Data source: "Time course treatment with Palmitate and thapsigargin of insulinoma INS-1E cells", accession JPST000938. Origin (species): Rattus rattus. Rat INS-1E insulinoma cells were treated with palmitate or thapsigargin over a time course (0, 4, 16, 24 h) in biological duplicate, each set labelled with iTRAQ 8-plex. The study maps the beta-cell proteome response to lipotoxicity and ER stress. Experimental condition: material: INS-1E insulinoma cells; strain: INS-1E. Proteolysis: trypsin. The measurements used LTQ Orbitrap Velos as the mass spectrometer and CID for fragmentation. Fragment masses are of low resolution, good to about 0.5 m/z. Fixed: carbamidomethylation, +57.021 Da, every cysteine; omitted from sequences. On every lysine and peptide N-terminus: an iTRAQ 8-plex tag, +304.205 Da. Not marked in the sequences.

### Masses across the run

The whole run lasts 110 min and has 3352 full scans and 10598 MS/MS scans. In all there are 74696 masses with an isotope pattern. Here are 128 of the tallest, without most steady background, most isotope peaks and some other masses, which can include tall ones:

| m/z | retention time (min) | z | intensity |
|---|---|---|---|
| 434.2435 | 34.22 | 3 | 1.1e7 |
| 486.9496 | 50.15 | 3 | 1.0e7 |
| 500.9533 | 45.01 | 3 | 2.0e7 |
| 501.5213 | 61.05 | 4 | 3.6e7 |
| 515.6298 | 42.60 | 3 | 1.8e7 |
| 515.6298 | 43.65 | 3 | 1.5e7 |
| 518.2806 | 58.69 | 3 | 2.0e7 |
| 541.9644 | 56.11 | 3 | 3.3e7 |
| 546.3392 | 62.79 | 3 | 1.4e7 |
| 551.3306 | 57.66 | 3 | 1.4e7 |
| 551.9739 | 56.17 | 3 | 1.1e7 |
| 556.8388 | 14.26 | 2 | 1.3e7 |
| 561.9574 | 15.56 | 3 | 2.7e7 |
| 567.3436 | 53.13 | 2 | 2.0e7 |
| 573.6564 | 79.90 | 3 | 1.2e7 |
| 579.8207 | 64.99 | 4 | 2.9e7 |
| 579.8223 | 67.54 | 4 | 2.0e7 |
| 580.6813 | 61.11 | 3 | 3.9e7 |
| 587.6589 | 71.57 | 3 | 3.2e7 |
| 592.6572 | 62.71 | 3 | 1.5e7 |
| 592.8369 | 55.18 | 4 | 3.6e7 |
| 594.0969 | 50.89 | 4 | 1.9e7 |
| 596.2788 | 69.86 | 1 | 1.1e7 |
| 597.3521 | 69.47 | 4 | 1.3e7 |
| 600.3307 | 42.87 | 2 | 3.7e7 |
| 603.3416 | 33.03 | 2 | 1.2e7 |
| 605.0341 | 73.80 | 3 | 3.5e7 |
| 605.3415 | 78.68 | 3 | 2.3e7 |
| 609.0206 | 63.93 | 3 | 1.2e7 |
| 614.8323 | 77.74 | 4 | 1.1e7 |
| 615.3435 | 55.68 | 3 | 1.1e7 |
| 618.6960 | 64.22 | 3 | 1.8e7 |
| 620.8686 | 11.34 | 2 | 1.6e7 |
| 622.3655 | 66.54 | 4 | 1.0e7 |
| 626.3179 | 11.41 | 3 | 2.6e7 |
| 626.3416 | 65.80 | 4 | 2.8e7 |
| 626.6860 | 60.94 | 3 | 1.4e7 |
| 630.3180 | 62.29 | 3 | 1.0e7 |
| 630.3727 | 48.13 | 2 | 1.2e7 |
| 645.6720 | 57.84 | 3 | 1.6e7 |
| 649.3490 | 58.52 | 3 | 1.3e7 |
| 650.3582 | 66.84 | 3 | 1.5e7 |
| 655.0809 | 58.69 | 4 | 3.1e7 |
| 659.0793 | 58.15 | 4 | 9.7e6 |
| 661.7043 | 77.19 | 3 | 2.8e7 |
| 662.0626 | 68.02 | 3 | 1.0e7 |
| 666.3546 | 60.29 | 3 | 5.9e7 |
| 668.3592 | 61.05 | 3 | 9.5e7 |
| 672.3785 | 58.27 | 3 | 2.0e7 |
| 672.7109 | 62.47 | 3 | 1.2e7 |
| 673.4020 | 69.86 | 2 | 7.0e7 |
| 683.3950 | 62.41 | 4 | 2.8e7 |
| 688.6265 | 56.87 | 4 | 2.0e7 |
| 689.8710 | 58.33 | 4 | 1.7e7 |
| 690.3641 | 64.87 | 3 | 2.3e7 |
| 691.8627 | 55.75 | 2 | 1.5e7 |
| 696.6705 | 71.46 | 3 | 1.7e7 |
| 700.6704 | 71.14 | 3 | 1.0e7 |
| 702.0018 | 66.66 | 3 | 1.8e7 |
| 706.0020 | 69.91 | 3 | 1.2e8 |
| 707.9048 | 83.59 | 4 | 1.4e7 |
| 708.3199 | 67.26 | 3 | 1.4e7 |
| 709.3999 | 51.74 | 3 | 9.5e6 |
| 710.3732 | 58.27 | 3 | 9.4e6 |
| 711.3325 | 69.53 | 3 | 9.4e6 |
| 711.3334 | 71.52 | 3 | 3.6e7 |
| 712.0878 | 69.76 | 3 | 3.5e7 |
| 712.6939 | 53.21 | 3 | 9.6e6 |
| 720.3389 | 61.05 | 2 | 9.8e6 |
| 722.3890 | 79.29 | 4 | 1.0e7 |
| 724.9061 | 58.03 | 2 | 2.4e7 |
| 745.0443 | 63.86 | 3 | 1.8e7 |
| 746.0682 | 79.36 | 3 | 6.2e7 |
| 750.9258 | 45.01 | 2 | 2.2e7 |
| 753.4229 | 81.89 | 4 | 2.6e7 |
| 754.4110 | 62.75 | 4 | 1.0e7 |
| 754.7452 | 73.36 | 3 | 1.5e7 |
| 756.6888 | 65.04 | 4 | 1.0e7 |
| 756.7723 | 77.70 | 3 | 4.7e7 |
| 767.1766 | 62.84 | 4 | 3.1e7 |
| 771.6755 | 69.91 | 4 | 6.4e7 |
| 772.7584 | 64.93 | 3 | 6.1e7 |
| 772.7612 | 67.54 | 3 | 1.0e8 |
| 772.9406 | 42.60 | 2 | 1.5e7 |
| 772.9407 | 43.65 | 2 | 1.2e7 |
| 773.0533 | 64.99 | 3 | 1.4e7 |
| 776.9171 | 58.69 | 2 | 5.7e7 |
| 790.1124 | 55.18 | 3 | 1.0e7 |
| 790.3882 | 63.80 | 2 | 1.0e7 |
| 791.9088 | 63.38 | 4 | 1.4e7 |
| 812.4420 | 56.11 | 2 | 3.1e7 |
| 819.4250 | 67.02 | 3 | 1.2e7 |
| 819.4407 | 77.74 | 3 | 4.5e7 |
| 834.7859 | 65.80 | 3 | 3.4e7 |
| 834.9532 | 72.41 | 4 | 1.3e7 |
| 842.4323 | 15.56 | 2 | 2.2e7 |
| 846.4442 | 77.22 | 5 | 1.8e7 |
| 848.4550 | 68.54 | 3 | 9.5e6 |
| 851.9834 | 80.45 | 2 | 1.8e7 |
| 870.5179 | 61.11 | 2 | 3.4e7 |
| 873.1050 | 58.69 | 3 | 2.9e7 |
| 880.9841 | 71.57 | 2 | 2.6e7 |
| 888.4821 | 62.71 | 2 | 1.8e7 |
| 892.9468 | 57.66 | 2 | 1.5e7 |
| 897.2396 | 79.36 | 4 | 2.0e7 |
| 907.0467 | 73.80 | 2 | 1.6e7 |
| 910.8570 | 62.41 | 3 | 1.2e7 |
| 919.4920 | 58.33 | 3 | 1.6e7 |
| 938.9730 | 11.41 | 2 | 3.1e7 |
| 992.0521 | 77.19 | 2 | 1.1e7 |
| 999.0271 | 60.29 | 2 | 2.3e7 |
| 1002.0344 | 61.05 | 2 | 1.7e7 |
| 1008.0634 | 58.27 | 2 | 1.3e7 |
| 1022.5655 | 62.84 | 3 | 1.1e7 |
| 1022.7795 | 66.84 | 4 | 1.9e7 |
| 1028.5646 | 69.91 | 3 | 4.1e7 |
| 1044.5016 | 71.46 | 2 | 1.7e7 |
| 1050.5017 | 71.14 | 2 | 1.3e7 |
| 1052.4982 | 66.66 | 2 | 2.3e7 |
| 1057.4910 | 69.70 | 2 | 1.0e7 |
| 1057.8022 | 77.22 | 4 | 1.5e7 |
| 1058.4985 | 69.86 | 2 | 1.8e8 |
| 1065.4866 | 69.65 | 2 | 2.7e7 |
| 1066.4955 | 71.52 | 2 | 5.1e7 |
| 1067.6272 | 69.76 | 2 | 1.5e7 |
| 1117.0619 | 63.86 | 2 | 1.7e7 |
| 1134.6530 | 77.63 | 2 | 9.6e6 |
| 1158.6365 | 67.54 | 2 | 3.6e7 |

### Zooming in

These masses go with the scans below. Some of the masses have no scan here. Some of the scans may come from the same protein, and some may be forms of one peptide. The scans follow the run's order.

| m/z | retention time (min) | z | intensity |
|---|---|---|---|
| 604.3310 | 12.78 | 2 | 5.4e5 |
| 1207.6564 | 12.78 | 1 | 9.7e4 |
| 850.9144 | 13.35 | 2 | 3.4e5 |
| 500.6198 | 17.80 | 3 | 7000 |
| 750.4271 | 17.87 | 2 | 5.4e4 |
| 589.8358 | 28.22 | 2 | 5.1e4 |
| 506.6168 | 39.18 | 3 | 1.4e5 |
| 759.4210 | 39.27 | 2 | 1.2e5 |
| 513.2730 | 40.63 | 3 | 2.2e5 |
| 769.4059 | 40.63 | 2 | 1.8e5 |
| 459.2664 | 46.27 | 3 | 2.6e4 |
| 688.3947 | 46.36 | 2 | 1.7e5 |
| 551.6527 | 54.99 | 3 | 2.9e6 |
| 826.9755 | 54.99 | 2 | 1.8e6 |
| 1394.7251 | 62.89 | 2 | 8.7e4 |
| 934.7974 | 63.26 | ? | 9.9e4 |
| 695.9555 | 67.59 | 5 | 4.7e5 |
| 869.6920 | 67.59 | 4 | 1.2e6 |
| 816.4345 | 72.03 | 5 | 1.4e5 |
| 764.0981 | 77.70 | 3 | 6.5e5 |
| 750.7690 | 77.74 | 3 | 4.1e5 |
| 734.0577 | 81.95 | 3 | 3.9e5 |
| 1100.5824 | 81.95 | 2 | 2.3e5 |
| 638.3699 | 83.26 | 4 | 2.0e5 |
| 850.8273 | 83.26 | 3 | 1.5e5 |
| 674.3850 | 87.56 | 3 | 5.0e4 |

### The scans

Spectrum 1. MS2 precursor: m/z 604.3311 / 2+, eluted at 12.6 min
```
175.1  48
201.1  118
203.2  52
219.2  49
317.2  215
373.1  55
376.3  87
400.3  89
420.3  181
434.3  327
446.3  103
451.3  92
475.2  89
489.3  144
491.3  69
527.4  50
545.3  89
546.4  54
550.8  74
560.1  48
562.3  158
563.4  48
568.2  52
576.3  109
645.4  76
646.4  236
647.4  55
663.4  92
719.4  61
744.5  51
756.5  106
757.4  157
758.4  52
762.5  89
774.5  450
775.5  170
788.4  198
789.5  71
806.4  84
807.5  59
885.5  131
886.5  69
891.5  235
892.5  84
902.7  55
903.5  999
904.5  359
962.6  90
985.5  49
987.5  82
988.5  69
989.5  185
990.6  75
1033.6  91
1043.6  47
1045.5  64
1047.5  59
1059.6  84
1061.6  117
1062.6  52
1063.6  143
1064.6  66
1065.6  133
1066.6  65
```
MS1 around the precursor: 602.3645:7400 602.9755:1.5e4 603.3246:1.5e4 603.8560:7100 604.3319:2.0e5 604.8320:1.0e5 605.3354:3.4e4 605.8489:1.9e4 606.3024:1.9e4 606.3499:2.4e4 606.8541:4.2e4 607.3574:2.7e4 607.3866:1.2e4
Matches:
  EQTVEAAR, high
Fragment ions: 175.1 y1; 317.2 y3; 446.3 y4; 774.5 y7; 434.3 b1; 562.3 b2; 663.4 b3; 762.5 b4; 891.5 b5; 962.6 b6; 1033.6 b7; 527.4 y5-H2O; 756.5 y7-H2O; 757.4 y7-NH3; 645.4 b3-H2O; 744.5 b4-H2O; 545.3 y5 or b2-NH3; 646.4 y6 or b3-NH3; 563.4 b2 isotope; 758.4 y7-NH3 isotope; 775.5 y7 isotope; 892.5 b5 isotope

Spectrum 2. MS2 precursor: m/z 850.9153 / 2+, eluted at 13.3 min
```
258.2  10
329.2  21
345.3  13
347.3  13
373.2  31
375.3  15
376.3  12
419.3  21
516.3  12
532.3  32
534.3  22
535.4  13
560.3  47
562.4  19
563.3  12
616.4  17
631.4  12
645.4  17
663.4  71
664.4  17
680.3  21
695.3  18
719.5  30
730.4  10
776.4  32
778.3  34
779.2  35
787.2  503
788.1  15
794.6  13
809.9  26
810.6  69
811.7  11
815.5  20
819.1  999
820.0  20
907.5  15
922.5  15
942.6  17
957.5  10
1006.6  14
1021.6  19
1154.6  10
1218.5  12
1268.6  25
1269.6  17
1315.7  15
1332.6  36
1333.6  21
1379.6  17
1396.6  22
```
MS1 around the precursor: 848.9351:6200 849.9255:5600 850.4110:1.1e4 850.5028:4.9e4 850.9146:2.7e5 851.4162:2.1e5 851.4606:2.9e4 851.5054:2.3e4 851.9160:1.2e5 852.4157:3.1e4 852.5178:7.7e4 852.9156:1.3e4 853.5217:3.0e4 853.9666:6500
Matches:
  NM(+15.99)EVQVTQEM(+15.99)R, fairly high
Fragment ions: 680.3 y5; 419.3 b1; 922.5 b5; 1021.6 b6; 663.4 y5-NH3; 776.4 b4-H2O; 664.4 y5-NH3 isotope

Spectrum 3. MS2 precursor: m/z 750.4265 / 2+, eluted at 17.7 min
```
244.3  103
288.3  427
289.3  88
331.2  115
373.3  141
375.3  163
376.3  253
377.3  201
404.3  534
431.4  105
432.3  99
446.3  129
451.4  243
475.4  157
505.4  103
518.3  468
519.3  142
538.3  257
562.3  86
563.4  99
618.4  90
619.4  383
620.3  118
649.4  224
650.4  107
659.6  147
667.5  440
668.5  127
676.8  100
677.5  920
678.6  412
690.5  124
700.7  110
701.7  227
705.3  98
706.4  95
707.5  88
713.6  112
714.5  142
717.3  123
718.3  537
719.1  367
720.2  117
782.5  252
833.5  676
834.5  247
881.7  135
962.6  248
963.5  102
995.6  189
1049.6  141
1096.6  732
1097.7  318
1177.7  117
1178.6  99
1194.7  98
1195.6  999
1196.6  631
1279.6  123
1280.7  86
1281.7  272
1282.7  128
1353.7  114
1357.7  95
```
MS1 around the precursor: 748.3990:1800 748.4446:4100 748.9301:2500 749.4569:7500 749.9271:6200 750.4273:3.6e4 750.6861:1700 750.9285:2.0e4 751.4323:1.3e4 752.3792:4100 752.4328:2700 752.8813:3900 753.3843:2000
Matches:
  VTNVDESK, high
Fragment ions: 451.4 y1; 538.3 y2; 667.5 y3; 782.5 y4; 881.7 y5; 995.6 y6; 1096.6 y7; 404.3 b1; 505.4 b2; 619.4 b3; 833.5 b5; 962.6 b6; 1049.6 b7; 649.4 y3-H2O; 376.3 a1; 690.5 a4; 620.3 b3 isotope; 668.5 y3 isotope; 834.5 b5 isotope; 963.5 b6 isotope; 1097.7 y7 isotope

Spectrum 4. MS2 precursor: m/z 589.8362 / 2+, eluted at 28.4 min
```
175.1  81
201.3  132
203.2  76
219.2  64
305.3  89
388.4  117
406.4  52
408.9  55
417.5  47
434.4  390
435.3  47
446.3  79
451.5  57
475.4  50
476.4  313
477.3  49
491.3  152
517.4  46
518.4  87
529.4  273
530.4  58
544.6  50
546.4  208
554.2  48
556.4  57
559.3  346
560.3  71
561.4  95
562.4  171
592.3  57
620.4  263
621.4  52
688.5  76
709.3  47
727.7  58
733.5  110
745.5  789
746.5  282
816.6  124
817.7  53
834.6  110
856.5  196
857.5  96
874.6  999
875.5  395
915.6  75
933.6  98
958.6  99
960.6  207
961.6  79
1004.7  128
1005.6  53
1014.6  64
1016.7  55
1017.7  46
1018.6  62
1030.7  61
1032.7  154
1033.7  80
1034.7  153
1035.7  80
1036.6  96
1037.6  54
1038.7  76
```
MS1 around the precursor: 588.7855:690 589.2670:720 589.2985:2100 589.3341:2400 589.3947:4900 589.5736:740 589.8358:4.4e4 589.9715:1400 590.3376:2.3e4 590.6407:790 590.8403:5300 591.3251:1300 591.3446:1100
Matches:
  EGELTVAR, high
Fragment ions: 175.1 y1; 446.3 y4; 559.3 y5; 688.5 y6; 745.5 y7; 434.4 b1; 491.3 b2; 620.4 b3; 733.5 b4; 834.6 b5; 933.6 b6; 1004.7 b7; 816.6 b5-H2O; 915.6 b6-H2O; 406.4 a1; 592.3 a3; 435.3 b1 isotope; 560.3 y5 isotope; 621.4 b3 isotope; 746.5 y7 isotope; 817.7 b5-H2O isotope; 1005.6 b7 isotope

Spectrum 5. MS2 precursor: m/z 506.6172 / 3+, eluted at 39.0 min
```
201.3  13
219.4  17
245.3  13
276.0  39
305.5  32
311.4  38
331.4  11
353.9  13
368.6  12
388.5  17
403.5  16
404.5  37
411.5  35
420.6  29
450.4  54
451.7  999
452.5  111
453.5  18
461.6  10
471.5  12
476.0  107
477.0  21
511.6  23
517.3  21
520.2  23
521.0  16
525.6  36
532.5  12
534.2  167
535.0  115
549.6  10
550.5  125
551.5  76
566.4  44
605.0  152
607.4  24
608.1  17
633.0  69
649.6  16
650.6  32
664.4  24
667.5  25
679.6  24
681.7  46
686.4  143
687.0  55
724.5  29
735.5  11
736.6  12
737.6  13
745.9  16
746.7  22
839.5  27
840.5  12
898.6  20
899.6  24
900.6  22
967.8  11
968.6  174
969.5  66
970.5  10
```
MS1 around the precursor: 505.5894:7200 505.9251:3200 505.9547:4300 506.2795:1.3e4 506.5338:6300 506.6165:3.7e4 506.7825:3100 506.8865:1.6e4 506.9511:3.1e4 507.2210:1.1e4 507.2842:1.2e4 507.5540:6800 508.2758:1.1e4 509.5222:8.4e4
Matches:
  FNTGDEVK, high
Fragment ions: 550.5 y2; 276.0 y2 2+; 679.6 y3; 566.4 b2; 667.5 b3; 724.5 b4; 839.5 b5; 968.6 b6; 476.0 b6-H2O 2+; 534.2 y7 2+ or b7 2+; 840.5 b5 isotope; 969.5 b6 isotope

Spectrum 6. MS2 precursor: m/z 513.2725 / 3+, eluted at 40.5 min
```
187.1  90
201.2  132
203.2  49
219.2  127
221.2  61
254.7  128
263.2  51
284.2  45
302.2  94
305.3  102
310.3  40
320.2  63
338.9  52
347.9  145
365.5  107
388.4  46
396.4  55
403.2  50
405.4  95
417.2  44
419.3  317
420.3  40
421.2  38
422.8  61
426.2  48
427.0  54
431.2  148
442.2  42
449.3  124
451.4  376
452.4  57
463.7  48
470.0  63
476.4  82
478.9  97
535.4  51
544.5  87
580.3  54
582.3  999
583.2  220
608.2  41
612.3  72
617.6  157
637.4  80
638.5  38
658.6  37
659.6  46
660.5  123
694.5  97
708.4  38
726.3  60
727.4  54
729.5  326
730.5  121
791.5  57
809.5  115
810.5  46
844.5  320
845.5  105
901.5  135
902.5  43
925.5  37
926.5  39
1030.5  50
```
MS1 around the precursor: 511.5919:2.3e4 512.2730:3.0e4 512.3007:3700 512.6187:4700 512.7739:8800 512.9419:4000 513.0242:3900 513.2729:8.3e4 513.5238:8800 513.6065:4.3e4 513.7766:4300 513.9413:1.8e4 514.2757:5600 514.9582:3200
Matches:
  NYFDGEGK, high
Fragment ions: 451.4 y1; 254.7 y2 2+; 637.4 y3; 694.5 y4; 347.9 y4 2+; 809.5 y5; 405.4 y5 2+; 478.9 y6 2+; 419.3 b1; 582.3 b2; 729.5 b3; 365.5 b3 2+; 844.5 b4; 422.8 b4 2+; 901.5 b5; 1030.5 b6; 544.5 b7 2+; 791.5 y5-H2O; 420.3 b1 isotope; 452.4 y1 isotope; 583.2 b2 isotope; 638.5 y3 isotope; 730.5 b3 isotope; 810.5 y5 isotope; 845.5 b4 isotope; 902.5 b5 isotope

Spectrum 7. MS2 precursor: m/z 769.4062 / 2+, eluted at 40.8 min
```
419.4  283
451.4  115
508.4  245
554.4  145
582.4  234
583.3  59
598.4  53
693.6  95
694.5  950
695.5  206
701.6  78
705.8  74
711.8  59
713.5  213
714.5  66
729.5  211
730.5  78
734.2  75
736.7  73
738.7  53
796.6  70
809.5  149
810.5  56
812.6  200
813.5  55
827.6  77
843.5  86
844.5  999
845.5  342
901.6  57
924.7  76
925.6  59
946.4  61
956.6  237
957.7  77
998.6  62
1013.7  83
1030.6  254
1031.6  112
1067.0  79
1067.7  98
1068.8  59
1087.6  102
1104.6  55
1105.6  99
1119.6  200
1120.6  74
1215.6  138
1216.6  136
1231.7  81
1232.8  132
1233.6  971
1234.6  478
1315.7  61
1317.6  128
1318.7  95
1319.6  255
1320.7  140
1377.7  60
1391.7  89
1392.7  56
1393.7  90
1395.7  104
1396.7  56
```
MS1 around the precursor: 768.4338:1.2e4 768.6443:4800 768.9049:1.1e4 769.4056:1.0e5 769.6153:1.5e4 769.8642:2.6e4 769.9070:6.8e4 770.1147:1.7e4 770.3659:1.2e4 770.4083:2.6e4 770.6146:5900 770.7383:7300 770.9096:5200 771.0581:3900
The same neutral mass as scan 6, in a different charge state and at about the same time. Recurring here: that scan's b2, b3, b4, b5, b6, y1, y4 and y5.
Matches:
  NYFDGEGK, high
Fragment ions: 451.4 y1; 508.4 y2; 694.5 y4; 809.5 y5; 956.6 y6; 1119.6 y7; 419.4 b1; 582.4 b2; 729.5 b3; 844.5 b4; 901.6 b5; 1030.6 b6; 1087.6 b7; 827.6 b4-NH3; 554.4 a2; 701.6 a3; 583.3 b2 isotope; 695.5 y4 isotope; 730.5 b3 isotope; 810.5 y5 isotope; 845.5 b4 isotope; 957.7 y6 isotope; 1031.6 b6 isotope; 1120.6 y7 isotope

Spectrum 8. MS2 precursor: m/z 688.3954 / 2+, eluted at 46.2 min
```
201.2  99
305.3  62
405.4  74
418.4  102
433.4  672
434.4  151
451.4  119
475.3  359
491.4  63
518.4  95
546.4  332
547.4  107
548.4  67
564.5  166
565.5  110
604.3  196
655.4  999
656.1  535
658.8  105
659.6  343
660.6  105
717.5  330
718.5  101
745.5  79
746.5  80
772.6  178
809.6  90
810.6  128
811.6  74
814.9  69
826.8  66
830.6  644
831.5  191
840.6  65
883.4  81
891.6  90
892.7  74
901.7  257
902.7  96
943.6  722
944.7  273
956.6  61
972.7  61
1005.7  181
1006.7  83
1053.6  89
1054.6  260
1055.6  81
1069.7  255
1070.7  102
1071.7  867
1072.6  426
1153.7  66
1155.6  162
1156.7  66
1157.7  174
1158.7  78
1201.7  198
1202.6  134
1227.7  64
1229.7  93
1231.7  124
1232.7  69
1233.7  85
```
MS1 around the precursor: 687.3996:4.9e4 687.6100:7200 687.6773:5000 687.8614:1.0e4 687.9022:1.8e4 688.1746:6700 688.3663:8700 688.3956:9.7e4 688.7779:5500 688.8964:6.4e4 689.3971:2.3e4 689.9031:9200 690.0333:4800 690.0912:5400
Matches:
  QIIIEANDR, high
Fragment ions: 475.3 y4; 604.3 y5; 717.5 y6; 830.6 y7; 943.6 y8; 433.4 b1; 546.4 b2; 659.6 b3; 772.6 b4; 901.7 b5; 972.7 b6; 1201.7 b8; 1069.7 b7-NH3; 405.4 a1; 518.4 a2; 434.4 b1 isotope; 547.4 b2 isotope; 660.6 b3 isotope; 718.5 y6 isotope; 831.5 y7 isotope; 902.7 b5 isotope; 944.7 y8 isotope; 1070.7 b7-NH3 isotope; 1202.6 b8 isotope

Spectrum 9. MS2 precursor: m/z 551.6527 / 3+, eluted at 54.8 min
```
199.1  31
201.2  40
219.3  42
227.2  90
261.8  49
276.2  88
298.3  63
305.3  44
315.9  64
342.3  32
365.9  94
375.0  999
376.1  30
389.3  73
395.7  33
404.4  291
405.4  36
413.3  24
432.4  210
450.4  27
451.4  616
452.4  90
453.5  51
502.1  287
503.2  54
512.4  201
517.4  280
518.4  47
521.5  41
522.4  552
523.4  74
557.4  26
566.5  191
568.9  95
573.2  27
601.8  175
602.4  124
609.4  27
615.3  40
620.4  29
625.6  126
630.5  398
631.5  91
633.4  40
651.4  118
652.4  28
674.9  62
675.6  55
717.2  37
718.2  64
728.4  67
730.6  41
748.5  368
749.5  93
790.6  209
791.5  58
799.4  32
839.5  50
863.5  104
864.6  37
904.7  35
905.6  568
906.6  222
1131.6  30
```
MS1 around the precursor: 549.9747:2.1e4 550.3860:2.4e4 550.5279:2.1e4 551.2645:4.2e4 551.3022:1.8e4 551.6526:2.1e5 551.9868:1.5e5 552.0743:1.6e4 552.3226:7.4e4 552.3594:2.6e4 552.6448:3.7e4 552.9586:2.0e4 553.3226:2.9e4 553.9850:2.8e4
Matches:
  VLLCDPEAK, high
Fragment ions: 451.4 y1; 522.4 y2; 261.8 y2 2+; 651.4 y3; 748.5 y4; 375.0 y4 2+; 863.5 y5; 432.4 y5 2+; 512.4 y6 2+; 568.9 y7 2+; 625.6 y8 2+; 404.4 b1; 517.4 b2; 630.5 b3; 790.6 b4; 905.6 b5; 502.1 b6 2+; 1131.6 b7; 566.5 b7 2+; 601.8 b8 2+; 633.4 y3-H2O; 365.9 y4-H2O 2+; 557.4 b7-H2O 2+; 405.4 b1 isotope; 452.4 y1 isotope; 518.4 b2 isotope; 523.4 y2 isotope; 631.5 b3 isotope; 652.4 y3 isotope; 749.5 y4 isotope; 791.5 b4 isotope; 864.6 y5 isotope; 906.6 b5 isotope

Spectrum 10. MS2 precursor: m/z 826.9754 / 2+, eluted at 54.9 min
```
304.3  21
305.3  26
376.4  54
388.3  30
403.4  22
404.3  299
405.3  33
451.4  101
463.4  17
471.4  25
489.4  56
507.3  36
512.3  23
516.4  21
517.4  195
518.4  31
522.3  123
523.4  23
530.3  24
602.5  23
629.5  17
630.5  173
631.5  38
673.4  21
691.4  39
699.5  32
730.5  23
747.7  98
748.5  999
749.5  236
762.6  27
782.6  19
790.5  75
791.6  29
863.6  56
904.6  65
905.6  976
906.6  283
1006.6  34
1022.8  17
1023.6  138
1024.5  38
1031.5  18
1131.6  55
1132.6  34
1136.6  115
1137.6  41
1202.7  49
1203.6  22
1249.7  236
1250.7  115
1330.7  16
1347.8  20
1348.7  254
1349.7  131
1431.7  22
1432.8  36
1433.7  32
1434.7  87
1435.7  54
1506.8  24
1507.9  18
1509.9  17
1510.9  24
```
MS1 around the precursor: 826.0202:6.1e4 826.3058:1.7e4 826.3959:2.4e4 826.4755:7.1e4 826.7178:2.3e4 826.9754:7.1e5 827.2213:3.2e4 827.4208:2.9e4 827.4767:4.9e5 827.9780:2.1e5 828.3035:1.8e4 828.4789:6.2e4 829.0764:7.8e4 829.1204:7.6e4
The same neutral mass as scan 9, at another charge and at about the same time. Recurring here: that scan's b4, b5, b7, y1, y2, y4, y5 and y6 2+.
Matches:
  VLLCDPEAK, high
Fragment ions: 451.4 y1; 522.3 y2; 748.5 y4; 863.6 y5; 1023.6 y6; 512.3 y6 2+; 1136.6 y7; 1249.7 y8; 404.3 b1; 517.4 b2; 630.5 b3; 790.5 b4; 905.6 b5; 1131.6 b7; 1202.7 b8; 730.5 y4-H2O; 1006.6 y6-NH3; 376.4 a1; 489.4 a2; 602.5 a3; 762.6 a4; 405.3 b1 isotope; 518.4 b2 isotope; 523.4 y2 isotope; 631.5 b3 isotope; 749.5 y4 isotope; 791.6 b4 isotope; 906.6 b5 isotope; 1024.5 y6 isotope; 1132.6 b7 isotope; 1137.6 y7 isotope; 1203.6 b8 isotope; 1250.7 y8 isotope

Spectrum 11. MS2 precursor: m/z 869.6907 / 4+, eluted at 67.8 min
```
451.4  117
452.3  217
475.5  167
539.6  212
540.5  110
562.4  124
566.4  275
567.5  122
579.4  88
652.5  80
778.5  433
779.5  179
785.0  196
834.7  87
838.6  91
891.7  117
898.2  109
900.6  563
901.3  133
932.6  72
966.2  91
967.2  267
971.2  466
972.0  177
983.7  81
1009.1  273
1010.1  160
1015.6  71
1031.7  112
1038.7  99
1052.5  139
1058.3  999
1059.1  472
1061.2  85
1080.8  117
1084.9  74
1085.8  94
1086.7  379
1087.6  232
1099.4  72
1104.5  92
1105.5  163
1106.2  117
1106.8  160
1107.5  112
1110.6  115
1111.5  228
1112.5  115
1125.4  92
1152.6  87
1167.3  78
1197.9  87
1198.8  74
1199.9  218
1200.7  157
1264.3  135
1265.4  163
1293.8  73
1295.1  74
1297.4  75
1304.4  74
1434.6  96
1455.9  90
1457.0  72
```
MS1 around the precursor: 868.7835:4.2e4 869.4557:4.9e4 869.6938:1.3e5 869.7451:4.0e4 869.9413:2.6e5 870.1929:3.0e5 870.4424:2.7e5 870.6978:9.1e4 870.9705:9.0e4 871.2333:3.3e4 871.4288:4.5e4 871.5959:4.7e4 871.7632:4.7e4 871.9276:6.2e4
Matches:
  FNPDIFSPGVRFPESCQDEVRDQK, high
Fragment ions: 451.4 y1; 579.4 y2; 475.5 y5 2+; 898.2 y12 2+; 1099.4 y15 2+; 900.6 y20 3+; 1455.9 y22 2+; 452.3 b1; 566.4 b2; 778.5 b4; 891.7 b5; 1038.7 b6; 1199.9 b18 2+; 1264.3 b19 2+; 562.4 y2-NH3; 1167.3 y17-H2O 2+; 1107.5 b7-H2O; 971.2 y22 3+ or y13 2+; 567.5 b2 isotope; 779.5 b4 isotope

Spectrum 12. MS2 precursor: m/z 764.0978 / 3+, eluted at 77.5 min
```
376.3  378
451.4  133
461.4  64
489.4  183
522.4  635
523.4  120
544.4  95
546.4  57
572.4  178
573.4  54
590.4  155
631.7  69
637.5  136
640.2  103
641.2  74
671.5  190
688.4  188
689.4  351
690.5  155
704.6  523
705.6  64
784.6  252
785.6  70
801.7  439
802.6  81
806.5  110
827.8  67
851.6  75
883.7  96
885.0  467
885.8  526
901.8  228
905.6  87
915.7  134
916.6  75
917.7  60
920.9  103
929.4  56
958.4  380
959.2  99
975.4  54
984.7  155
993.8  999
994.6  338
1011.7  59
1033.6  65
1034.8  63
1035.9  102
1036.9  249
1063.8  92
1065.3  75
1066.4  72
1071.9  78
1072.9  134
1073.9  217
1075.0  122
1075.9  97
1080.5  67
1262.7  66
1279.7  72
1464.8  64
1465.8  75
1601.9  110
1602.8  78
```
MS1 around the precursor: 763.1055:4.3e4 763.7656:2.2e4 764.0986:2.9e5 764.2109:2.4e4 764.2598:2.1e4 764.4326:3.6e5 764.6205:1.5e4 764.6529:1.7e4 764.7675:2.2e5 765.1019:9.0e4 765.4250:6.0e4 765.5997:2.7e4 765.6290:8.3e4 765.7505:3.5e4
Matches: not identified

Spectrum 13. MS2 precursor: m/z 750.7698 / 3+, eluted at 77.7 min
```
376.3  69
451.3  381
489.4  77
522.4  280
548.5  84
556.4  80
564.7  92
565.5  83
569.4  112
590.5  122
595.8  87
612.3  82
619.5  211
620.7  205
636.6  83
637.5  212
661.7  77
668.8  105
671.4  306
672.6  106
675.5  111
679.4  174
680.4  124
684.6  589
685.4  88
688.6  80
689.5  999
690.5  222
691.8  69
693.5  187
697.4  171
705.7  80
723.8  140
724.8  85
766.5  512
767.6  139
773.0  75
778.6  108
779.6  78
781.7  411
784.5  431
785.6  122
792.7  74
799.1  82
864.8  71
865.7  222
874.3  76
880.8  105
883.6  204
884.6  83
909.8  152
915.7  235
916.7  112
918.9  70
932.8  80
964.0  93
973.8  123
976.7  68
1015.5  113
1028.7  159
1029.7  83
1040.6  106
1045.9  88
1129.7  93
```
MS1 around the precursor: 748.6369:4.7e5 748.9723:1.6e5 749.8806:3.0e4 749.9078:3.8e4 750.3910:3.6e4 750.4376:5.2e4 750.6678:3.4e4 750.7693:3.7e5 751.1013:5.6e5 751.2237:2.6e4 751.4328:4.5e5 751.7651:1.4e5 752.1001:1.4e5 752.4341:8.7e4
Matches:
  ALTVPELT(-18.01)QQVFDAK, medium
  ALTVPELTQQVFD(-18.01)AK, very low
Fragment ions under the best match: 451.3 y1; 522.4 y2; 637.5 y3; 784.5 y4; 883.6 y5; 781.7 y11 2+; 376.3 b1; 489.4 b2; 590.5 b3; 689.5 b4; 915.7 b6; 1028.7 b7; 556.4 b8 2+; 684.6 b10 2+; 619.5 y3-H2O; 766.5 y4-H2O; 675.5 b10-H2O 2+; 690.5 b4 isotope; 767.6 y4-H2O isotope; 785.6 y4 isotope; 884.6 y5 isotope; 916.7 b6 isotope; 1029.7 b7 isotope

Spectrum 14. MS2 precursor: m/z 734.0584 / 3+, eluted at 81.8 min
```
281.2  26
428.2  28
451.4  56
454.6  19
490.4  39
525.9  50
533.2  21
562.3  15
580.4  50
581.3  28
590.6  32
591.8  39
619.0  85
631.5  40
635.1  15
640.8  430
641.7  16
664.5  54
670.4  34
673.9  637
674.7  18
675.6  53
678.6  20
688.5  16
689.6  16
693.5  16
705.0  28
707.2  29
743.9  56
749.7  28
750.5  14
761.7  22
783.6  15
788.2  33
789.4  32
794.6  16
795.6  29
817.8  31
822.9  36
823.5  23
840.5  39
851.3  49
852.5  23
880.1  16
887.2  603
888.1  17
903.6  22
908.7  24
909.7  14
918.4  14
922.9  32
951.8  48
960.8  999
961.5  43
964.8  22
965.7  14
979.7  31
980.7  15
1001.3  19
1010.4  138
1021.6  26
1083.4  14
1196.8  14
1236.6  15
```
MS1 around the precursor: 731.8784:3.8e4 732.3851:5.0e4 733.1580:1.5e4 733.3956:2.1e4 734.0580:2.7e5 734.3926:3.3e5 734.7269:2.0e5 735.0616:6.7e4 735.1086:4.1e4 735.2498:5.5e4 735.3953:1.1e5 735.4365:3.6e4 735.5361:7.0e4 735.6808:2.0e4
Matches:
  TELFIAAEGIHTGQFVY, high
Fragment ions: 281.2 y2; 428.2 y3; 851.3 y7; 1021.6 y9; 795.6 b4; 908.7 b5; 979.7 b6; 1236.6 b9; 619.0 b9 2+; 675.6 b10 2+; 743.9 b11 2+; 822.9 b13 2+; 887.2 b14 2+; 960.8 b15 2+; 1010.4 b16 2+; 961.5 b6-H2O; 909.7 b5 isotope; 980.7 b6 isotope

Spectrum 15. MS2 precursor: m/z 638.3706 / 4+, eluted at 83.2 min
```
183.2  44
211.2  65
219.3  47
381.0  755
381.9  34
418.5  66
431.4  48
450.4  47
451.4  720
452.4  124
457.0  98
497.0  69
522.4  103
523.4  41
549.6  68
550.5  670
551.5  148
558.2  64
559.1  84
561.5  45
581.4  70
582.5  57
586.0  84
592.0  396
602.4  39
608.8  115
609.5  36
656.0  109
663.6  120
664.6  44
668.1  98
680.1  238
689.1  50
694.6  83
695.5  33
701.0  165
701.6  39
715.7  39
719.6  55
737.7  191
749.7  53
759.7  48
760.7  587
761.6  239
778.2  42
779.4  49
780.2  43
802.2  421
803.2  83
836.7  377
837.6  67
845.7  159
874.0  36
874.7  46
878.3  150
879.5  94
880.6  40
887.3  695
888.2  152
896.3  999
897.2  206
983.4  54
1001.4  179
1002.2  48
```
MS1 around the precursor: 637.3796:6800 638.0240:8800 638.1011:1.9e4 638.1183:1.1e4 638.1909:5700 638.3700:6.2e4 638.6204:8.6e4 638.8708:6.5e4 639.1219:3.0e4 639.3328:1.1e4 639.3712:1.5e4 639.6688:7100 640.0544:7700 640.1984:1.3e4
Matches:
  LSQVLRDLEDESTPIVK, high
Fragment ions: 451.4 y1; 550.5 y2; 663.6 y3; 760.7 y4; 381.0 y4 2+; 431.4 y5 2+; 418.5 b1; 559.1 b7 2+; 680.1 b9 2+; 737.7 b10 2+; 802.2 b11 2+; 896.3 b13 2+; 1001.4 b15 2+; 836.7 b12-H2O 2+; 887.3 b13-H2O 2+; 845.7 b12 2+ or b5; 452.4 y1 isotope; 551.5 y2 isotope; 664.6 y3 isotope; 761.6 y4 isotope

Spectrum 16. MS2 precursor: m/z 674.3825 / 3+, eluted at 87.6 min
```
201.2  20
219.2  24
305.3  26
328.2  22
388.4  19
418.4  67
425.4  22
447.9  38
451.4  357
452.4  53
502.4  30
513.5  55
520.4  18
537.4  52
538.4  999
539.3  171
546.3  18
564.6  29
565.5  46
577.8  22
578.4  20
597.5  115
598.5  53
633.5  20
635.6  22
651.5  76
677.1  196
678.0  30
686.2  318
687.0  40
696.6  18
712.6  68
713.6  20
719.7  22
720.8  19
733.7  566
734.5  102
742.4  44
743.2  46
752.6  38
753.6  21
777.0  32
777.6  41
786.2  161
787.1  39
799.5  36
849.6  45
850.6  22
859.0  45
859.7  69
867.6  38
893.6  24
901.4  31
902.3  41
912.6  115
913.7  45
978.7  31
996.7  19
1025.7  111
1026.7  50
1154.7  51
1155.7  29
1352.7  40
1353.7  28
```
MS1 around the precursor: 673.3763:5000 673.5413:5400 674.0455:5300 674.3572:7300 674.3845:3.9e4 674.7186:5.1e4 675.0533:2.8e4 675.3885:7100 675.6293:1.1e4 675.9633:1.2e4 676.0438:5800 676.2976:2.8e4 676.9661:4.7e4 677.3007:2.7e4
Matches:
  LFM(+15.99)SLLEDTLSK, high
Fragment ions: 451.4 y1; 538.4 y2; 651.5 y3; 752.6 y4; 867.6 y5; 996.7 y6; 418.4 b1; 565.5 b2; 712.6 b3; 799.5 b4; 912.6 b5; 1025.7 b6; 513.5 b6 2+; 1154.7 b7; 635.6 b8 2+; 686.2 b9 2+; 786.2 b11 2+; 633.5 y3-H2O; 849.6 y5-H2O; 978.7 y6-H2O; 677.1 b9-H2O 2+; 733.7 b10-H2O 2+; 537.4 a2; 452.4 y1 isotope; 539.3 y2 isotope; 713.6 b3 isotope; 753.6 y4 isotope; 913.7 b5 isotope; 1026.7 b6 isotope; 1155.7 b7 isotope

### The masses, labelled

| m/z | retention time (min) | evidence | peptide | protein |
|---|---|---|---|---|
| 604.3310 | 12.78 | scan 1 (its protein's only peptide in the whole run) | EQTVEAAR | Myo7b (rests on one peptide) |
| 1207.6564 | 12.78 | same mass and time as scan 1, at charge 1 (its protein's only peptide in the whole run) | EQTVEAAR | Myo7b (rests on one peptide) |
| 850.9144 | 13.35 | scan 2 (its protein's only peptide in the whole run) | NM(+15.99)EVQVTQEM(+15.99)R | Mapk8ip3 (rests on one peptide) |
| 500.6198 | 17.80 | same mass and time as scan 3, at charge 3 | VTNVDESK | Pdcd11 |
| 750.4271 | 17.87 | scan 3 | VTNVDESK | Pdcd11 |
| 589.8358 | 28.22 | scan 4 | EGELTVAR | Lmnb2 |
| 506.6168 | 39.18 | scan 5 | FNTGDEVK | Pdcd11 |
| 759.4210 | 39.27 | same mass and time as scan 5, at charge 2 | FNTGDEVK | Pdcd11 |
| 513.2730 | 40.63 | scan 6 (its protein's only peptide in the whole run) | NYFDGEGK | Kif23 (rests on one peptide) |
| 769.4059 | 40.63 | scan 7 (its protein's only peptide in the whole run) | NYFDGEGK | Kif23 (rests on one peptide) |
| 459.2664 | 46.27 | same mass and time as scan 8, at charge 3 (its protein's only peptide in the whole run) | QIIIEANDR | Vipas39 (rests on one peptide) |
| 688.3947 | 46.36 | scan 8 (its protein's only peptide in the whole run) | QIIIEANDR | Vipas39 (rests on one peptide) |
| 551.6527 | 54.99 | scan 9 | VLLCDPEAK | Pdcd11 |
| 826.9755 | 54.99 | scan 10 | VLLCDPEAK | Pdcd11 |
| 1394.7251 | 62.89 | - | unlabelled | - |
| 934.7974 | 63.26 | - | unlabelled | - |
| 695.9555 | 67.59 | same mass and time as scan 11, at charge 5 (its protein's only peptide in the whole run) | FNPDIFSPGVRFPESCQDEVRDQK | Cluh (rests on one peptide) |
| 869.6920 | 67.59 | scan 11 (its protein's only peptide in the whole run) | FNPDIFSPGVRFPESCQDEVRDQK | Cluh (rests on one peptide) |
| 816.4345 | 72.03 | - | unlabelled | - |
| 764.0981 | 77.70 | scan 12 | unlabelled | - |
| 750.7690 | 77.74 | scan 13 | ALTVPELT(-18.01)QQVFDAK (uncertain) | Tubb5, if the peptide is right |
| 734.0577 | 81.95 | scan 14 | TELFIAAEGIHTGQFVY | Rpl8 |
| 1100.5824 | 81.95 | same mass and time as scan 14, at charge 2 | TELFIAAEGIHTGQFVY | Rpl8 |
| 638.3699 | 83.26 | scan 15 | LSQVLRDLEDESTPIVK | Atp13a1 |
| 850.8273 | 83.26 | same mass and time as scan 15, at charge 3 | LSQVLRDLEDESTPIVK | Atp13a1 |
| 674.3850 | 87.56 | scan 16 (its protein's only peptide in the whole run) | LFM(+15.99)SLLEDTLSK | Usp48 (rests on one peptide) |

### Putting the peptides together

- Scans 3, 5, 9 and 10: 3 peptides of Protein RRP5 homolog (Pdcd11, D3ZNI3, Rattus norvegicus). These scans cover residues 497-504, 507-515 and 784-791 of its 1877 residues.